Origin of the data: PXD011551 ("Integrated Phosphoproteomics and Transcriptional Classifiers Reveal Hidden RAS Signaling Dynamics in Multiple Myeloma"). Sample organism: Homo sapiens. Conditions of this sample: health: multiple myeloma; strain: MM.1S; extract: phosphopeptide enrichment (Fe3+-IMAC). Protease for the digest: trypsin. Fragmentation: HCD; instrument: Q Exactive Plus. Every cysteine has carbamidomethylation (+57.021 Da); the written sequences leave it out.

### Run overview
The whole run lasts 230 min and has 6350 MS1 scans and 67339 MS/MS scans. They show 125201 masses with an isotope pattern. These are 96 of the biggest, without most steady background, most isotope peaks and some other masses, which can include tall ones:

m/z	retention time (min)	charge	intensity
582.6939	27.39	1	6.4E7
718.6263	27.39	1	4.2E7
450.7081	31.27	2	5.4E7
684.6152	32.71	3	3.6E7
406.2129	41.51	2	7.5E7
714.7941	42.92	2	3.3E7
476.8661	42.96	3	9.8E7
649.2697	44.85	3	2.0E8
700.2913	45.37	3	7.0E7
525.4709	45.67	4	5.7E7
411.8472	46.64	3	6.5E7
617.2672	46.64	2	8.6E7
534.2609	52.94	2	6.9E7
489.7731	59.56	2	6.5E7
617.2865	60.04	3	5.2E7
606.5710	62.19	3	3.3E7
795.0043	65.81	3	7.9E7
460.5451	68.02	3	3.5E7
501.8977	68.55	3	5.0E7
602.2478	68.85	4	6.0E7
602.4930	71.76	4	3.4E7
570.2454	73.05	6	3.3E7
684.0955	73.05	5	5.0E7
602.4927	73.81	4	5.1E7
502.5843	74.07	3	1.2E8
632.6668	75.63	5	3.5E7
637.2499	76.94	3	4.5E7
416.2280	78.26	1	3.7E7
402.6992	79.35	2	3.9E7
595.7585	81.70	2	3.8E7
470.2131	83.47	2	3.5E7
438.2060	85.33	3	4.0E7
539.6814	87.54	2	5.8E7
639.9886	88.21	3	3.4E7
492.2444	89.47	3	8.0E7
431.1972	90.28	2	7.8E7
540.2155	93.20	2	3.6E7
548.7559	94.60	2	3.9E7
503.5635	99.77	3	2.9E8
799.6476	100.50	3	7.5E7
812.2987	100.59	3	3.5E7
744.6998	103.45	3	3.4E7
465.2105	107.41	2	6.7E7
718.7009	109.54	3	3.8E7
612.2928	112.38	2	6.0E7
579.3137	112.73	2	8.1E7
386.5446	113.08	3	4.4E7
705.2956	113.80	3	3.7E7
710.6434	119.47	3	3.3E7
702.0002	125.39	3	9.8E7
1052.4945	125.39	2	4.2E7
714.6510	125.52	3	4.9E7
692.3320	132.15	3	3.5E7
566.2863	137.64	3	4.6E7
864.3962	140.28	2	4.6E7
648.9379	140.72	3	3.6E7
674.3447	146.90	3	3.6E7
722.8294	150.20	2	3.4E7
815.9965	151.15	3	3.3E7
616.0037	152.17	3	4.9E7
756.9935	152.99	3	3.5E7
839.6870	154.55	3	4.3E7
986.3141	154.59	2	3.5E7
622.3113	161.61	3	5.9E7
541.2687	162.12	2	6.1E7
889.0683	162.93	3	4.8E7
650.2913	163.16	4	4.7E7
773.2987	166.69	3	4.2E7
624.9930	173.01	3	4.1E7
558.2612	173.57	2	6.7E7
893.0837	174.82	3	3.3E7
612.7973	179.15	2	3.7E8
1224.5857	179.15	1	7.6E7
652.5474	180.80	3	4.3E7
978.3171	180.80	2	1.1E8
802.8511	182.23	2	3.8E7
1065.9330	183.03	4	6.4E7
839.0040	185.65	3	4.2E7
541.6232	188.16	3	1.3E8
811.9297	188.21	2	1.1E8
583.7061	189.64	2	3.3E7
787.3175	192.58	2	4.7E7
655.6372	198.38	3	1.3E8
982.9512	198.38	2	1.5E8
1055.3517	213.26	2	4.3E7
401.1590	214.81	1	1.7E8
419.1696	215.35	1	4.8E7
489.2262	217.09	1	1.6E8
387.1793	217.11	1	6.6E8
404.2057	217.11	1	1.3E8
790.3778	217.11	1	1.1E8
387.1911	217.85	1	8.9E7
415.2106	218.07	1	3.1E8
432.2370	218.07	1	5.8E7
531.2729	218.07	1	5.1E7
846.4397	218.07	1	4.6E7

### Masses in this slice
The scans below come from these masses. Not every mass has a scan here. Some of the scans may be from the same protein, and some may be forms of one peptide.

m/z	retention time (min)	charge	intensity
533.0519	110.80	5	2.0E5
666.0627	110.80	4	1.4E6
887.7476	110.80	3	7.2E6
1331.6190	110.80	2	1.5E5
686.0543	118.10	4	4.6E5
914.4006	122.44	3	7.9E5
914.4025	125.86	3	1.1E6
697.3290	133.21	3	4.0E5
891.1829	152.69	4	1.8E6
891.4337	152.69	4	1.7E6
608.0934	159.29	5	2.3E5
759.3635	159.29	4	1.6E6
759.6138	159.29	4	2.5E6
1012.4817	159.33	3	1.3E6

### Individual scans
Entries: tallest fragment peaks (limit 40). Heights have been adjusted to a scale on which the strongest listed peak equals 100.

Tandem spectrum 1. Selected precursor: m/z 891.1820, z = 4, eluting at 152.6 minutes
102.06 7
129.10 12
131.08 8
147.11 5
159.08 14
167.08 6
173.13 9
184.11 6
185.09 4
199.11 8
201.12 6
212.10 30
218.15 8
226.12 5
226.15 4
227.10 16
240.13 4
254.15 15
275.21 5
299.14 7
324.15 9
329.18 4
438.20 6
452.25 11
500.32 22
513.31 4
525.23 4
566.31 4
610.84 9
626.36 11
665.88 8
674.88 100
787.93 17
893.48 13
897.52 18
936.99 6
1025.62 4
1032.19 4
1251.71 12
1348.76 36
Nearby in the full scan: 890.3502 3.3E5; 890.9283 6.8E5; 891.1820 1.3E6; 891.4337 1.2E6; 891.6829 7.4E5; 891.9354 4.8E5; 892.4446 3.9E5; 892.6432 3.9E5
Top hit: ASLGTGTAS[Phospho]PRTS[Phospho]LEVSPNPEPPEKPVRTPEAK isolated at M+1
Estimated confidence: 25%
Also possible: ASLGTGT[Phospho]AS[Phospho]PRTSLEVSPNPEPPEKPVRTPEAK isolated at M+1 - 10%; ASLGTGTAS[Phospho]PRT[Phospho]SLEVSPNPEPPEKPVRTPEAK isolated at M+1 - 10%; ASLGTGTAS[Phospho]PRTSLEVS[Phospho]PNPEPPEKPVRTPEAK isolated at M+1 - 10%
From: Bridging integrator 2 (BIN2, Q9UBW5), if the peptide is right
Explained peaks, assuming the first: 102.06 [imm(E)], 129.10 [y1-H2O], 131.08 [a2], 147.11 [y1], 159.08 [b2], 167.08 [internal-SP-H2O], 184.11 [internal-PN-CO], 185.09 [internal-SP], 199.11 [internal-TP], 201.12 [y2-NH3], 212.10 [internal-PN], 218.15 [y2], 226.15 [internal-KP], 227.10 [internal-PE], 254.15 [b3-H2O], 299.14 [internal-SPN], 324.15 [internal-PEP], 329.18 [b4], 438.20 [internal-PNPE], 452.25 [internal-PPEK], 513.31 [y9²⁺], 626.36 [y11²⁺], 665.88 [y12-H2O²⁺], 674.88 [y12²⁺], 787.93 [y14²⁺], 893.48 [y16²⁺], 897.52 [y8], 936.99 [y17²⁺], 1251.71 [y11], 1348.76 [y12]

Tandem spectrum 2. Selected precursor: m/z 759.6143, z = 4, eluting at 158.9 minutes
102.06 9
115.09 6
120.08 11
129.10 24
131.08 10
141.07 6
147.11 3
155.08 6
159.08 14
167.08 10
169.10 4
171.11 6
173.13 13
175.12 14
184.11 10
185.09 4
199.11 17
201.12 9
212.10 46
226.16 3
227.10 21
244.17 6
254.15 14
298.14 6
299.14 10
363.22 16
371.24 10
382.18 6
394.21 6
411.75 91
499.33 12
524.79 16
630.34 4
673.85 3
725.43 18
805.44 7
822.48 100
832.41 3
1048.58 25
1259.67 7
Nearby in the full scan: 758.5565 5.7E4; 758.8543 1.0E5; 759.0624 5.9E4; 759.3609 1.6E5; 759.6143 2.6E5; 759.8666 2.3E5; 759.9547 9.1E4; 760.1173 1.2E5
Top hit: ASLGTGTAS[Phospho]PRTSLEVS[Phospho]PNPEPPEKPVR isolated at M+1
Estimated confidence: 25%
Also possible: ASLGTGTAS[Phospho]PRTS[Phospho]LEVSPNPEPPEKPVR isolated at M+1 - 15%; ASLGTGT[Phospho]AS[Phospho]PRTSLEVSPNPEPPEKPVR isolated at M+1 - 5%; ASLGT[Phospho]GTAS[Phospho]PRTSLEVSPNPEPPEKPVR isolated at M+1 - 5%
From: Bridging integrator 2 (BIN2, Q9UBW5), if the peptide is right
Explained peaks, assuming the first: 102.06 [imm(E)], 131.08 [a2], 141.07 [b2-H2O], 159.08 [b2], 171.11 [internal-LG], 173.13 [internal-SL-CO], 175.12 [y1], 184.11 [internal-PN-CO], 199.11 [internal-PE-CO], 201.12 [internal-SL], 212.10 [internal-PN], 226.16 [internal-KP], 227.10 [internal-PE], 244.17 [a3], 254.15 [b3-H2O], 363.22 [y6²⁺], 371.24 [y3], 411.75 [y7²⁺], 499.33 [y4], 524.79 [y9²⁺], 630.34 [y11²⁺], 725.43 [y6], 822.48 [y7], 1048.58 [y9], 1259.67 [y11]

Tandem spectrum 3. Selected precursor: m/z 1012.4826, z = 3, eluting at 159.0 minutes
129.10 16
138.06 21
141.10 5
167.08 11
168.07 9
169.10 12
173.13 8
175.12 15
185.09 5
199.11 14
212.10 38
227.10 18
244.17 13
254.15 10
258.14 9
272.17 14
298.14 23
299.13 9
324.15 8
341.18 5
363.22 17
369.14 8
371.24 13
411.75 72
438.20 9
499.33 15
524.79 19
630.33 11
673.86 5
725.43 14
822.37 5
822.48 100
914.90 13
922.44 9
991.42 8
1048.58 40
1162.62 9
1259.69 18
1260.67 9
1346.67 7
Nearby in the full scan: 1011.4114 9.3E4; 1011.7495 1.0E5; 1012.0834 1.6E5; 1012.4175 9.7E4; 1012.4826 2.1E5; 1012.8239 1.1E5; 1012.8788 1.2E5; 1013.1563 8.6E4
Top hit: AS[Phospho]LGTGTAS[Phospho]PRTSLEVSPNPEPPEKPVR isolated at M+1
Estimated confidence: 15%
Also possible: ASLGTGTAS[Phospho]PRTS[Phospho]LEVSPNPEPPEKPVR isolated at M+1 - 10%; ASLGT[Phospho]GTAS[Phospho]PRTSLEVSPNPEPPEKPVR isolated at M+1 - 5%; ASLGTGTAS[Phospho]PRTSLEVS[Phospho]PNPEPPEKPVR isolated at M+1 - 5%
From: Bridging integrator 2 (BIN2, Q9UBW5), if the peptide is right
Explained peaks, assuming the first: 167.08 [internal-SP-H2O], 175.12 [y1], 185.09 [internal-SP], 199.11 [internal-PE-CO], 212.10 [internal-PN], 227.10 [internal-PE], 254.15 [b3-H3PO4], 258.14 [internal-EK], 299.13 [internal-SPN], 324.15 [internal-PEP], 363.22 [y6²⁺], 371.24 [y3], 411.75 [y7²⁺], 438.20 [internal-PNPE], 499.33 [y4], 524.79 [y9²⁺], 630.33 [y11²⁺], 673.86 [y12²⁺], 725.43 [y6], 822.48 [y7], 1048.58 [y9], 1162.62 [y10]

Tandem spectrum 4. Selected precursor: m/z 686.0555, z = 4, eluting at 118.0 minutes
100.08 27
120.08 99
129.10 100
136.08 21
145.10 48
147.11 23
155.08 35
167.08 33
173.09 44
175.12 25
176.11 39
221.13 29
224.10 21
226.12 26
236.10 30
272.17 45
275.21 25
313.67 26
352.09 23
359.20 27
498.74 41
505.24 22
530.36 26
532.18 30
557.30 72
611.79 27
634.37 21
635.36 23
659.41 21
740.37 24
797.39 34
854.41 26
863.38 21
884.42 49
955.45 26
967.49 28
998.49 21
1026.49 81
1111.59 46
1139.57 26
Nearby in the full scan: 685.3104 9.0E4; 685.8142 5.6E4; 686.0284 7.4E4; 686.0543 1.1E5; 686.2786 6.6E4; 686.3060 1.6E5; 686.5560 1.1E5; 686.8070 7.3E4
Top hit: ATASPRPSSGNIPSS[Phospho]PTASGGGS[Phospho]PTSPR
Estimated confidence: 65%
Also possible: ATASPRPSSGNIPS[Phospho]SPTASGGGS[Phospho]PTSPR - 20%
From: Bridging integrator 2 (BIN2, Q9UBW5)
Explained peaks, assuming the first: 145.10 [a2], 155.08 [b2-H2O], 173.09 [b2], 175.12 [y1], 226.12 [b3-H2O], 272.17 [y2], 313.67 [y6-H3PO4²⁺], 352.09 [internal-PSS[Phospho]], 359.20 [y3], 505.24 [b11-NH3²⁺], 557.30 [y5], 740.37 [y8-H3PO4], 797.39 [y9-H3PO4], 884.42 [y10-H3PO4], 955.45 [y11-H3PO4], 1026.49 [b11]

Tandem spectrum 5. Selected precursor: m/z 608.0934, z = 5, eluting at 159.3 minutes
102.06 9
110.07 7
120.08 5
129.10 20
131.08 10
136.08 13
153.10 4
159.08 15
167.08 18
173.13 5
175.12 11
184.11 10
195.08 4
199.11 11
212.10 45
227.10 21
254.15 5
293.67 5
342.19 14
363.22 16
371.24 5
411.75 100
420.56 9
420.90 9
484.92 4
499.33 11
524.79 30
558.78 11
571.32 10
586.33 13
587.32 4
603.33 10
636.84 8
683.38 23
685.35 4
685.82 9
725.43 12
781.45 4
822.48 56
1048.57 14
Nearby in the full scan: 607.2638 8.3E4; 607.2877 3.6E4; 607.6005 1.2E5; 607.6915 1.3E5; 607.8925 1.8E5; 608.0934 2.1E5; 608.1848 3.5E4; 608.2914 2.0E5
Top hit: ASLGTGTAS[Phospho]PRTSLEVS[Phospho]PNPEPPEKPVR isolated at M+2
Estimated confidence: 45%
Also possible: ASLGTGT[Phospho]ASPRTSLEVS[Phospho]PNPEPPEKPVR isolated at M+2 - 10%; ASLGTGTASPRTS[Phospho]LEVS[Phospho]PNPEPPEKPVR isolated at M+2 - 10%; ASLGT[Phospho]GTASPRTSLEVS[Phospho]PNPEPPEKPVR isolated at M+2 - 10%
From: Bridging integrator 2 (BIN2, Q9UBW5), if the peptide is right
Explained peaks, assuming the first: 102.06 [imm(E)], 131.08 [a2], 159.08 [b2], 175.12 [y1], 184.11 [internal-PN-CO], 199.11 [internal-PE-CO], 212.10 [internal-PN], 227.10 [internal-PE], 254.15 [b3-H2O], 363.22 [y6²⁺], 371.24 [y3], 411.75 [y7²⁺], 420.56 [y11³⁺], 420.90 [y11³⁺ iso1], 499.33 [y4], 524.79 [y9²⁺], 725.43 [y6], 822.48 [y7], 1048.57 [y9]

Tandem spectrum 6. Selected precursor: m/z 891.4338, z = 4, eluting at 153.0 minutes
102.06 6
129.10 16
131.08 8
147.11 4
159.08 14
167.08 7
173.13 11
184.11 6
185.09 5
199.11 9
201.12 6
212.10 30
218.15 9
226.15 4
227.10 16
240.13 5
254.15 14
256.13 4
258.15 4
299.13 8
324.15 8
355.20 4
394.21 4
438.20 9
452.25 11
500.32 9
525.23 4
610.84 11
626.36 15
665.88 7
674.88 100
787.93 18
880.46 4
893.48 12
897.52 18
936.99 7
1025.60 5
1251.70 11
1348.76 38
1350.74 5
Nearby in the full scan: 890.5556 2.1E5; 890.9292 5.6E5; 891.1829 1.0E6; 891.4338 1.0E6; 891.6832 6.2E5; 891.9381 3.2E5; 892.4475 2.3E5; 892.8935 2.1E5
Top hit: ASLGTGTAS[Phospho]PRTS[Phospho]LEVSPNPEPPEKPVRTPEAK isolated at M+2
Estimated confidence: 20%
Also possible: ASLGTGTAS[Phospho]PRTSLEVS[Phospho]PNPEPPEKPVRTPEAK isolated at M+2 - 15%; ASLGTGT[Phospho]AS[Phospho]PRTSLEVSPNPEPPEKPVRTPEAK isolated at M+2 - 10%; ASLGTGTAS[Phospho]PRT[Phospho]SLEVSPNPEPPEKPVRTPEAK isolated at M+2 - 10%
From: Bridging integrator 2 (BIN2, Q9UBW5), if the peptide is right
Explained peaks, assuming the first: 102.06 [imm(E)], 129.10 [y1-H2O], 131.08 [a2], 147.11 [y1], 159.08 [b2], 167.08 [internal-SP-H2O], 184.11 [internal-PN-CO], 185.09 [internal-SP], 199.11 [internal-TP], 201.12 [y2-NH3], 212.10 [internal-PN], 218.15 [y2], 226.15 [internal-KP], 227.10 [internal-PE], 240.13 [internal-EK-H2O], 254.15 [b3-H2O], 258.15 [internal-EK], 299.13 [internal-SPN], 324.15 [internal-PEP], 355.20 [internal-PEK], 438.20 [internal-PNPE], 452.25 [internal-PPEK], 626.36 [y11²⁺], 665.88 [y12-H2O²⁺], 674.88 [y12²⁺], 787.93 [y14²⁺], 893.48 [y16²⁺], 897.52 [y8], 936.99 [y17²⁺], 1025.60 [y9], 1251.70 [y11], 1348.76 [y12]

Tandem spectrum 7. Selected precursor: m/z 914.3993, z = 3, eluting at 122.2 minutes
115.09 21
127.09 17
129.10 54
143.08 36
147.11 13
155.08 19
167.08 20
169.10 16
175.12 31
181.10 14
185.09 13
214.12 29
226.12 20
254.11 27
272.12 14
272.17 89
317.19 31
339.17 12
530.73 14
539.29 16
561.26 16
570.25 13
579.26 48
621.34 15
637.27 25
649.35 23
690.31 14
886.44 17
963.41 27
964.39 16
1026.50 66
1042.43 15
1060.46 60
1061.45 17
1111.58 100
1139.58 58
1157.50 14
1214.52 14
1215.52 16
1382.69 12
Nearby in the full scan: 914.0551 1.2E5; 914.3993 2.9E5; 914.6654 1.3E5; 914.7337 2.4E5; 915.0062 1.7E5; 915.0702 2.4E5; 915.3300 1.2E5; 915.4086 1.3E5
Top hit: ATASPRPSSGNIPSSPTASGGGS[Phospho]PTS[Phospho]PR
Estimated confidence: 45%
Also possible: ATASPRPSSGNIPSSPTAS[Phospho]GGGSPTS[Phospho]PR - 35%
From: Bridging integrator 2 (BIN2, Q9UBW5), if the peptide is right
Explained peaks, assuming the first: 155.08 [b2-H2O], 175.12 [y1], 226.12 [b3-H2O], 254.11 [internal-PSS-H2O], 272.12 [internal-PSS], 272.17 [y2], 539.29 [y5-H3PO4], 637.27 [y5], 964.39 [y10-H3PO4], 1026.50 [b11], 1111.58 [a12], 1139.58 [b12], 1157.50 [y23²⁺]

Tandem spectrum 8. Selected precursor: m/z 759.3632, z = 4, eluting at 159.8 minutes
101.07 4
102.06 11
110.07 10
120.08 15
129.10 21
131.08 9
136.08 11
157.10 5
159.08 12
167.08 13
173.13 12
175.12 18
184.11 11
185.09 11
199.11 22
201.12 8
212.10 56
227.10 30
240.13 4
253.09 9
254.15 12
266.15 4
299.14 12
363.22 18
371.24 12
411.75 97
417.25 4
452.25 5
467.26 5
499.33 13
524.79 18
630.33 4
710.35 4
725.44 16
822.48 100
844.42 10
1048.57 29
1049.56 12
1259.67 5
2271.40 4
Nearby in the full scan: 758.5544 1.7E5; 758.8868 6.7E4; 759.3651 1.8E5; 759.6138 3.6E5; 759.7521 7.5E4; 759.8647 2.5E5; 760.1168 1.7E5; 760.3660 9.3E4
Top hit: ASLGTGTAS[Phospho]PRTSLEVS[Phospho]PNPEPPEKPVR
Estimated confidence: 40%
Also possible: ASLGTGT[Phospho]ASPRTSLEVS[Phospho]PNPEPPEKPVR - 5%; ASLGTGTASPRTS[Phospho]LEVS[Phospho]PNPEPPEKPVR - 5%; ASLGTGTAS[Phospho]PRTS[Phospho]LEVSPNPEPPEKPVR - 5%
From: Bridging integrator 2 (BIN2, Q9UBW5), if the peptide is right
Explained peaks, assuming the first: 102.06 [imm(E)], 131.08 [a2], 159.08 [b2], 173.13 [internal-SL-CO], 175.12 [y1], 184.11 [internal-PN-CO], 199.11 [internal-PE-CO], 201.12 [internal-SL], 212.10 [internal-PN], 227.10 [internal-PE], 254.15 [b3-H2O], 363.22 [y6²⁺], 371.24 [y3], 411.75 [y7²⁺], 452.25 [internal-PPEK], 467.26 [y8-H2O²⁺], 499.33 [y4], 524.79 [y9²⁺], 725.44 [y6], 822.48 [y7], 1048.57 [y9], 1259.67 [y11]

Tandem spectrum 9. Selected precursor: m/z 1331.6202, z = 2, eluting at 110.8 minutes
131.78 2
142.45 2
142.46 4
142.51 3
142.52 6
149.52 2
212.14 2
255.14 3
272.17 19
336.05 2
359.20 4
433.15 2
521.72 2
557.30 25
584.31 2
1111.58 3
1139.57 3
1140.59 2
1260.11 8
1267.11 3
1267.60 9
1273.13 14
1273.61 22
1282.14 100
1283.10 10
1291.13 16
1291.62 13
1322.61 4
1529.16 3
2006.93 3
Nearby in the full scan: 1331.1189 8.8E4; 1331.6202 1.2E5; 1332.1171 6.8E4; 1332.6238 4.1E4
Top hit: ATASPRPSSGNIPSSPTASGGGS[Phospho]PTSPR isolated at M+1
Estimated confidence: 35%
Also possible: ATASPRPSSGNIPSS[Phospho]PTASGGGSPTSPR isolated at M+1 - 10%
From: Bridging integrator 2 (BIN2, Q9UBW5), if the peptide is right
Explained peaks, assuming the first: 255.14 [y2-NH3], 272.17 [y2], 359.20 [y3], 557.30 [y5], 584.31 [b6], 1111.58 [a12], 1139.57 [b12], 1282.14 [p-H3PO4²⁺], 1322.61 [p-NH3²⁺], 2006.93 [b23-H3PO4]

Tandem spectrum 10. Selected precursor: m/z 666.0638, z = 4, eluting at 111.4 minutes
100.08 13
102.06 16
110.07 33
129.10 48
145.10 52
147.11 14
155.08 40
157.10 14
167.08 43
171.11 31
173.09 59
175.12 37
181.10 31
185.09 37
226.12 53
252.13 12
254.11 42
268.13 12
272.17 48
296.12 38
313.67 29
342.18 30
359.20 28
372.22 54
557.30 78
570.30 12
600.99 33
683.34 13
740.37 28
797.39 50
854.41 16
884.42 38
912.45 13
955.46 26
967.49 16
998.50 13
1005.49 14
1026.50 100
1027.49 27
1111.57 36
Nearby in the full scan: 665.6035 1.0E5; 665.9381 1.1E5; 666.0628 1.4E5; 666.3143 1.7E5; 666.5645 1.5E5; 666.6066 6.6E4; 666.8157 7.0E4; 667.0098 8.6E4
Top hit: ATASPRPSSGNIPSSPTASGGGS[Phospho]PTSPR
Estimated confidence: 99%
From: Bridging integrator 2 (BIN2, Q9UBW5)
Explained peaks: 145.10 [a2], 155.08 [b2-H2O], 157.10 [internal-SP-CO], 167.08 [internal-SP-H2O], 173.09 [b2], 175.12 [y1], 185.09 [internal-SP], 226.12 [b3-H2O], 272.17 [y2], 313.67 [y6-H3PO4²⁺], 342.18 [y3-NH3], 359.20 [y3], 557.30 [y5], 570.30 [b12²⁺], 683.34 [y7-H3PO4], 740.37 [y8-H3PO4], 797.39 [y9-H3PO4], 884.42 [y10-H3PO4], 912.45 [b10], 955.46 [y11-H3PO4], 998.50 [a11], 1026.50 [b11]

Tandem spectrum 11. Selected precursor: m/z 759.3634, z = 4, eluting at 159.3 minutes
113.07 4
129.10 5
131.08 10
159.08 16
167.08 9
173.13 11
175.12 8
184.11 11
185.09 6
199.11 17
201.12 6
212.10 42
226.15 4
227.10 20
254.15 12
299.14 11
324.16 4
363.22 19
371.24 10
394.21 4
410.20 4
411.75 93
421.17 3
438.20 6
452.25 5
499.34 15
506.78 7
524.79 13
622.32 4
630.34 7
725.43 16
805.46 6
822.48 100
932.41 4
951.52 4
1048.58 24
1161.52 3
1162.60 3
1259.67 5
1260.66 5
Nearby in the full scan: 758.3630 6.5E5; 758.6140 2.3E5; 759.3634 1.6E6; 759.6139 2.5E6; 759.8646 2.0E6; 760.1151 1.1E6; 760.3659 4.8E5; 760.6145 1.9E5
Top hit: ASLGTGTAS[Phospho]PRTSLEVS[Phospho]PNPEPPEKPVR
Estimated confidence: 40%
Also possible: ASLGTGT[Phospho]ASPRTSLEVS[Phospho]PNPEPPEKPVR - 5%; ASLGTGTASPRTS[Phospho]LEVS[Phospho]PNPEPPEKPVR - 5%; ASLGTGTAS[Phospho]PRTS[Phospho]LEVSPNPEPPEKPVR - 5%
From: Bridging integrator 2 (BIN2, Q9UBW5), if the peptide is right
Explained peaks, assuming the first: 131.08 [a2], 159.08 [b2], 173.13 [internal-SL-CO], 175.12 [y1], 184.11 [internal-PN-CO], 199.11 [internal-PE-CO], 201.12 [internal-SL], 212.10 [internal-PN], 226.15 [internal-KP], 227.10 [internal-PE], 254.15 [b3-H2O], 324.16 [internal-PEP], 363.22 [y6²⁺], 371.24 [y3], 411.75 [y7²⁺], 438.20 [internal-PNPE], 452.25 [internal-PPEK], 499.34 [y4], 524.79 [y9²⁺], 630.34 [y11²⁺], 725.43 [y6], 805.46 [y7-NH3], 822.48 [y7], 951.52 [y8], 1048.58 [y9], 1259.67 [y11], 1260.66 [y11 iso1]

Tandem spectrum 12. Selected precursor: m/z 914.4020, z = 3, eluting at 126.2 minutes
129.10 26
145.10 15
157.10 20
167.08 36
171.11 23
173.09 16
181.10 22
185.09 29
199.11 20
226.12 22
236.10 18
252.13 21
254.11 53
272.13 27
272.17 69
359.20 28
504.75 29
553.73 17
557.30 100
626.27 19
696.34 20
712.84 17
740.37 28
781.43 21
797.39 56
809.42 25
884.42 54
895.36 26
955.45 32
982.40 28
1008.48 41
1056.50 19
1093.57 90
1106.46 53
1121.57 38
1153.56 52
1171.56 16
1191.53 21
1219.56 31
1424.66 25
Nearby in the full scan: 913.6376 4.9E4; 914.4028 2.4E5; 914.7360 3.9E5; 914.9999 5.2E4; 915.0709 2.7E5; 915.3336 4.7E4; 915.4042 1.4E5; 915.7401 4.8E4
Compared with scan 10, the neutral mass is about 79.96 Da heavier. Shared peaks include that scan's b2, y2, y3 and y5. Moved by the same mass: that scan's b11 to 1106.46.
Top hit: ATAS[Phospho]PRPSSGNIPSSPTASGGGS[Phospho]PTSPR
Estimated confidence: 60%
Also possible: ATASPRPS[Phospho]SGNIPSSPTASGGGS[Phospho]PTSPR - 15%; ATASPRPSS[Phospho]GNIPSSPTASGGGS[Phospho]PTSPR - 10%
From: Bridging integrator 2 (BIN2, Q9UBW5)
Explained peaks, assuming the first: 145.10 [a2], 157.10 [internal-PS-CO], 167.08 [internal-PS-H2O], 171.11 [internal-PT-CO], 173.09 [b2], 181.10 [internal-PT-H2O], 185.09 [internal-PS], 199.11 [internal-PT], 226.12 [b3-H2O], 254.11 [internal-PSS-H2O], 272.13 [internal-PSS], 272.17 [y2], 359.20 [y3], 504.75 [b11-H3PO4²⁺], 553.73 [b11²⁺], 557.30 [y5], 626.27 [y13²⁺], 712.84 [y16-H3PO4²⁺], 740.37 [y8-H3PO4], 797.39 [y9-H3PO4], 884.42 [y10-H3PO4], 895.36 [y9], 955.45 [y11-H3PO4], 982.40 [y10], 1008.48 [b11-H3PO4], 1056.50 [y12-H3PO4], 1106.46 [b11], 1121.57 [b12-H3PO4], 1153.56 [y13-H3PO4], 1219.56 [b12], 1424.66 [y16-H3PO4]

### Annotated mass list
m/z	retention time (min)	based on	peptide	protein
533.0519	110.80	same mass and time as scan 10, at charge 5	ATASPRPSSGNIPSSPTASGGGS[Phospho]PTSPR	BIN2
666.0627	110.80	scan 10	ATASPRPSSGNIPSSPTASGGGS[Phospho]PTSPR	BIN2
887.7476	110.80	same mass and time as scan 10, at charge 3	ATASPRPSSGNIPSSPTASGGGS[Phospho]PTSPR	BIN2
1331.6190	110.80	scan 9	ATASPRPSSGNIPSSPTASGGGS[Phospho]PTSPR isolated at M+1 (only a guess)	BIN2, if the peptide is right
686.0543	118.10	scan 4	ATASPRPSSGNIPSS[Phospho]PTASGGGS[Phospho]PTSPR (site uncertain)	BIN2
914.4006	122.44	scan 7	ATASPRPSSGNIPSSPTASGGGS[Phospho]PTS[Phospho]PR (only a guess)	BIN2, if the peptide is right
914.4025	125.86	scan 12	ATAS[Phospho]PRPSSGNIPSSPTASGGGS[Phospho]PTSPR (site uncertain)	BIN2
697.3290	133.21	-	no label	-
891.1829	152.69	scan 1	ASLGTGTAS[Phospho]PRTS[Phospho]LEVSPNPEPPEKPVRTPEAK isolated at M+1 (only a guess)	BIN2, if the peptide is right
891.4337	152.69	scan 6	ASLGTGTAS[Phospho]PRTS[Phospho]LEVSPNPEPPEKPVRTPEAK isolated at M+2 (only a guess)	BIN2, if the peptide is right
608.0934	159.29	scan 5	ASLGTGTAS[Phospho]PRTSLEVS[Phospho]PNPEPPEKPVR isolated at M+2 (only a guess)	BIN2, if the peptide is right
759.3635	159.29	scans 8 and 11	ASLGTGTAS[Phospho]PRTSLEVS[Phospho]PNPEPPEKPVR (only a guess)	BIN2, if the peptide is right
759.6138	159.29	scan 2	ASLGTGTAS[Phospho]PRTSLEVS[Phospho]PNPEPPEKPVR isolated at M+1 (only a guess)	BIN2, if the peptide is right
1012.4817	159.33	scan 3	AS[Phospho]LGTGTAS[Phospho]PRTSLEVSPNPEPPEKPVR isolated at M+1 (only a guess)	BIN2, if the peptide is right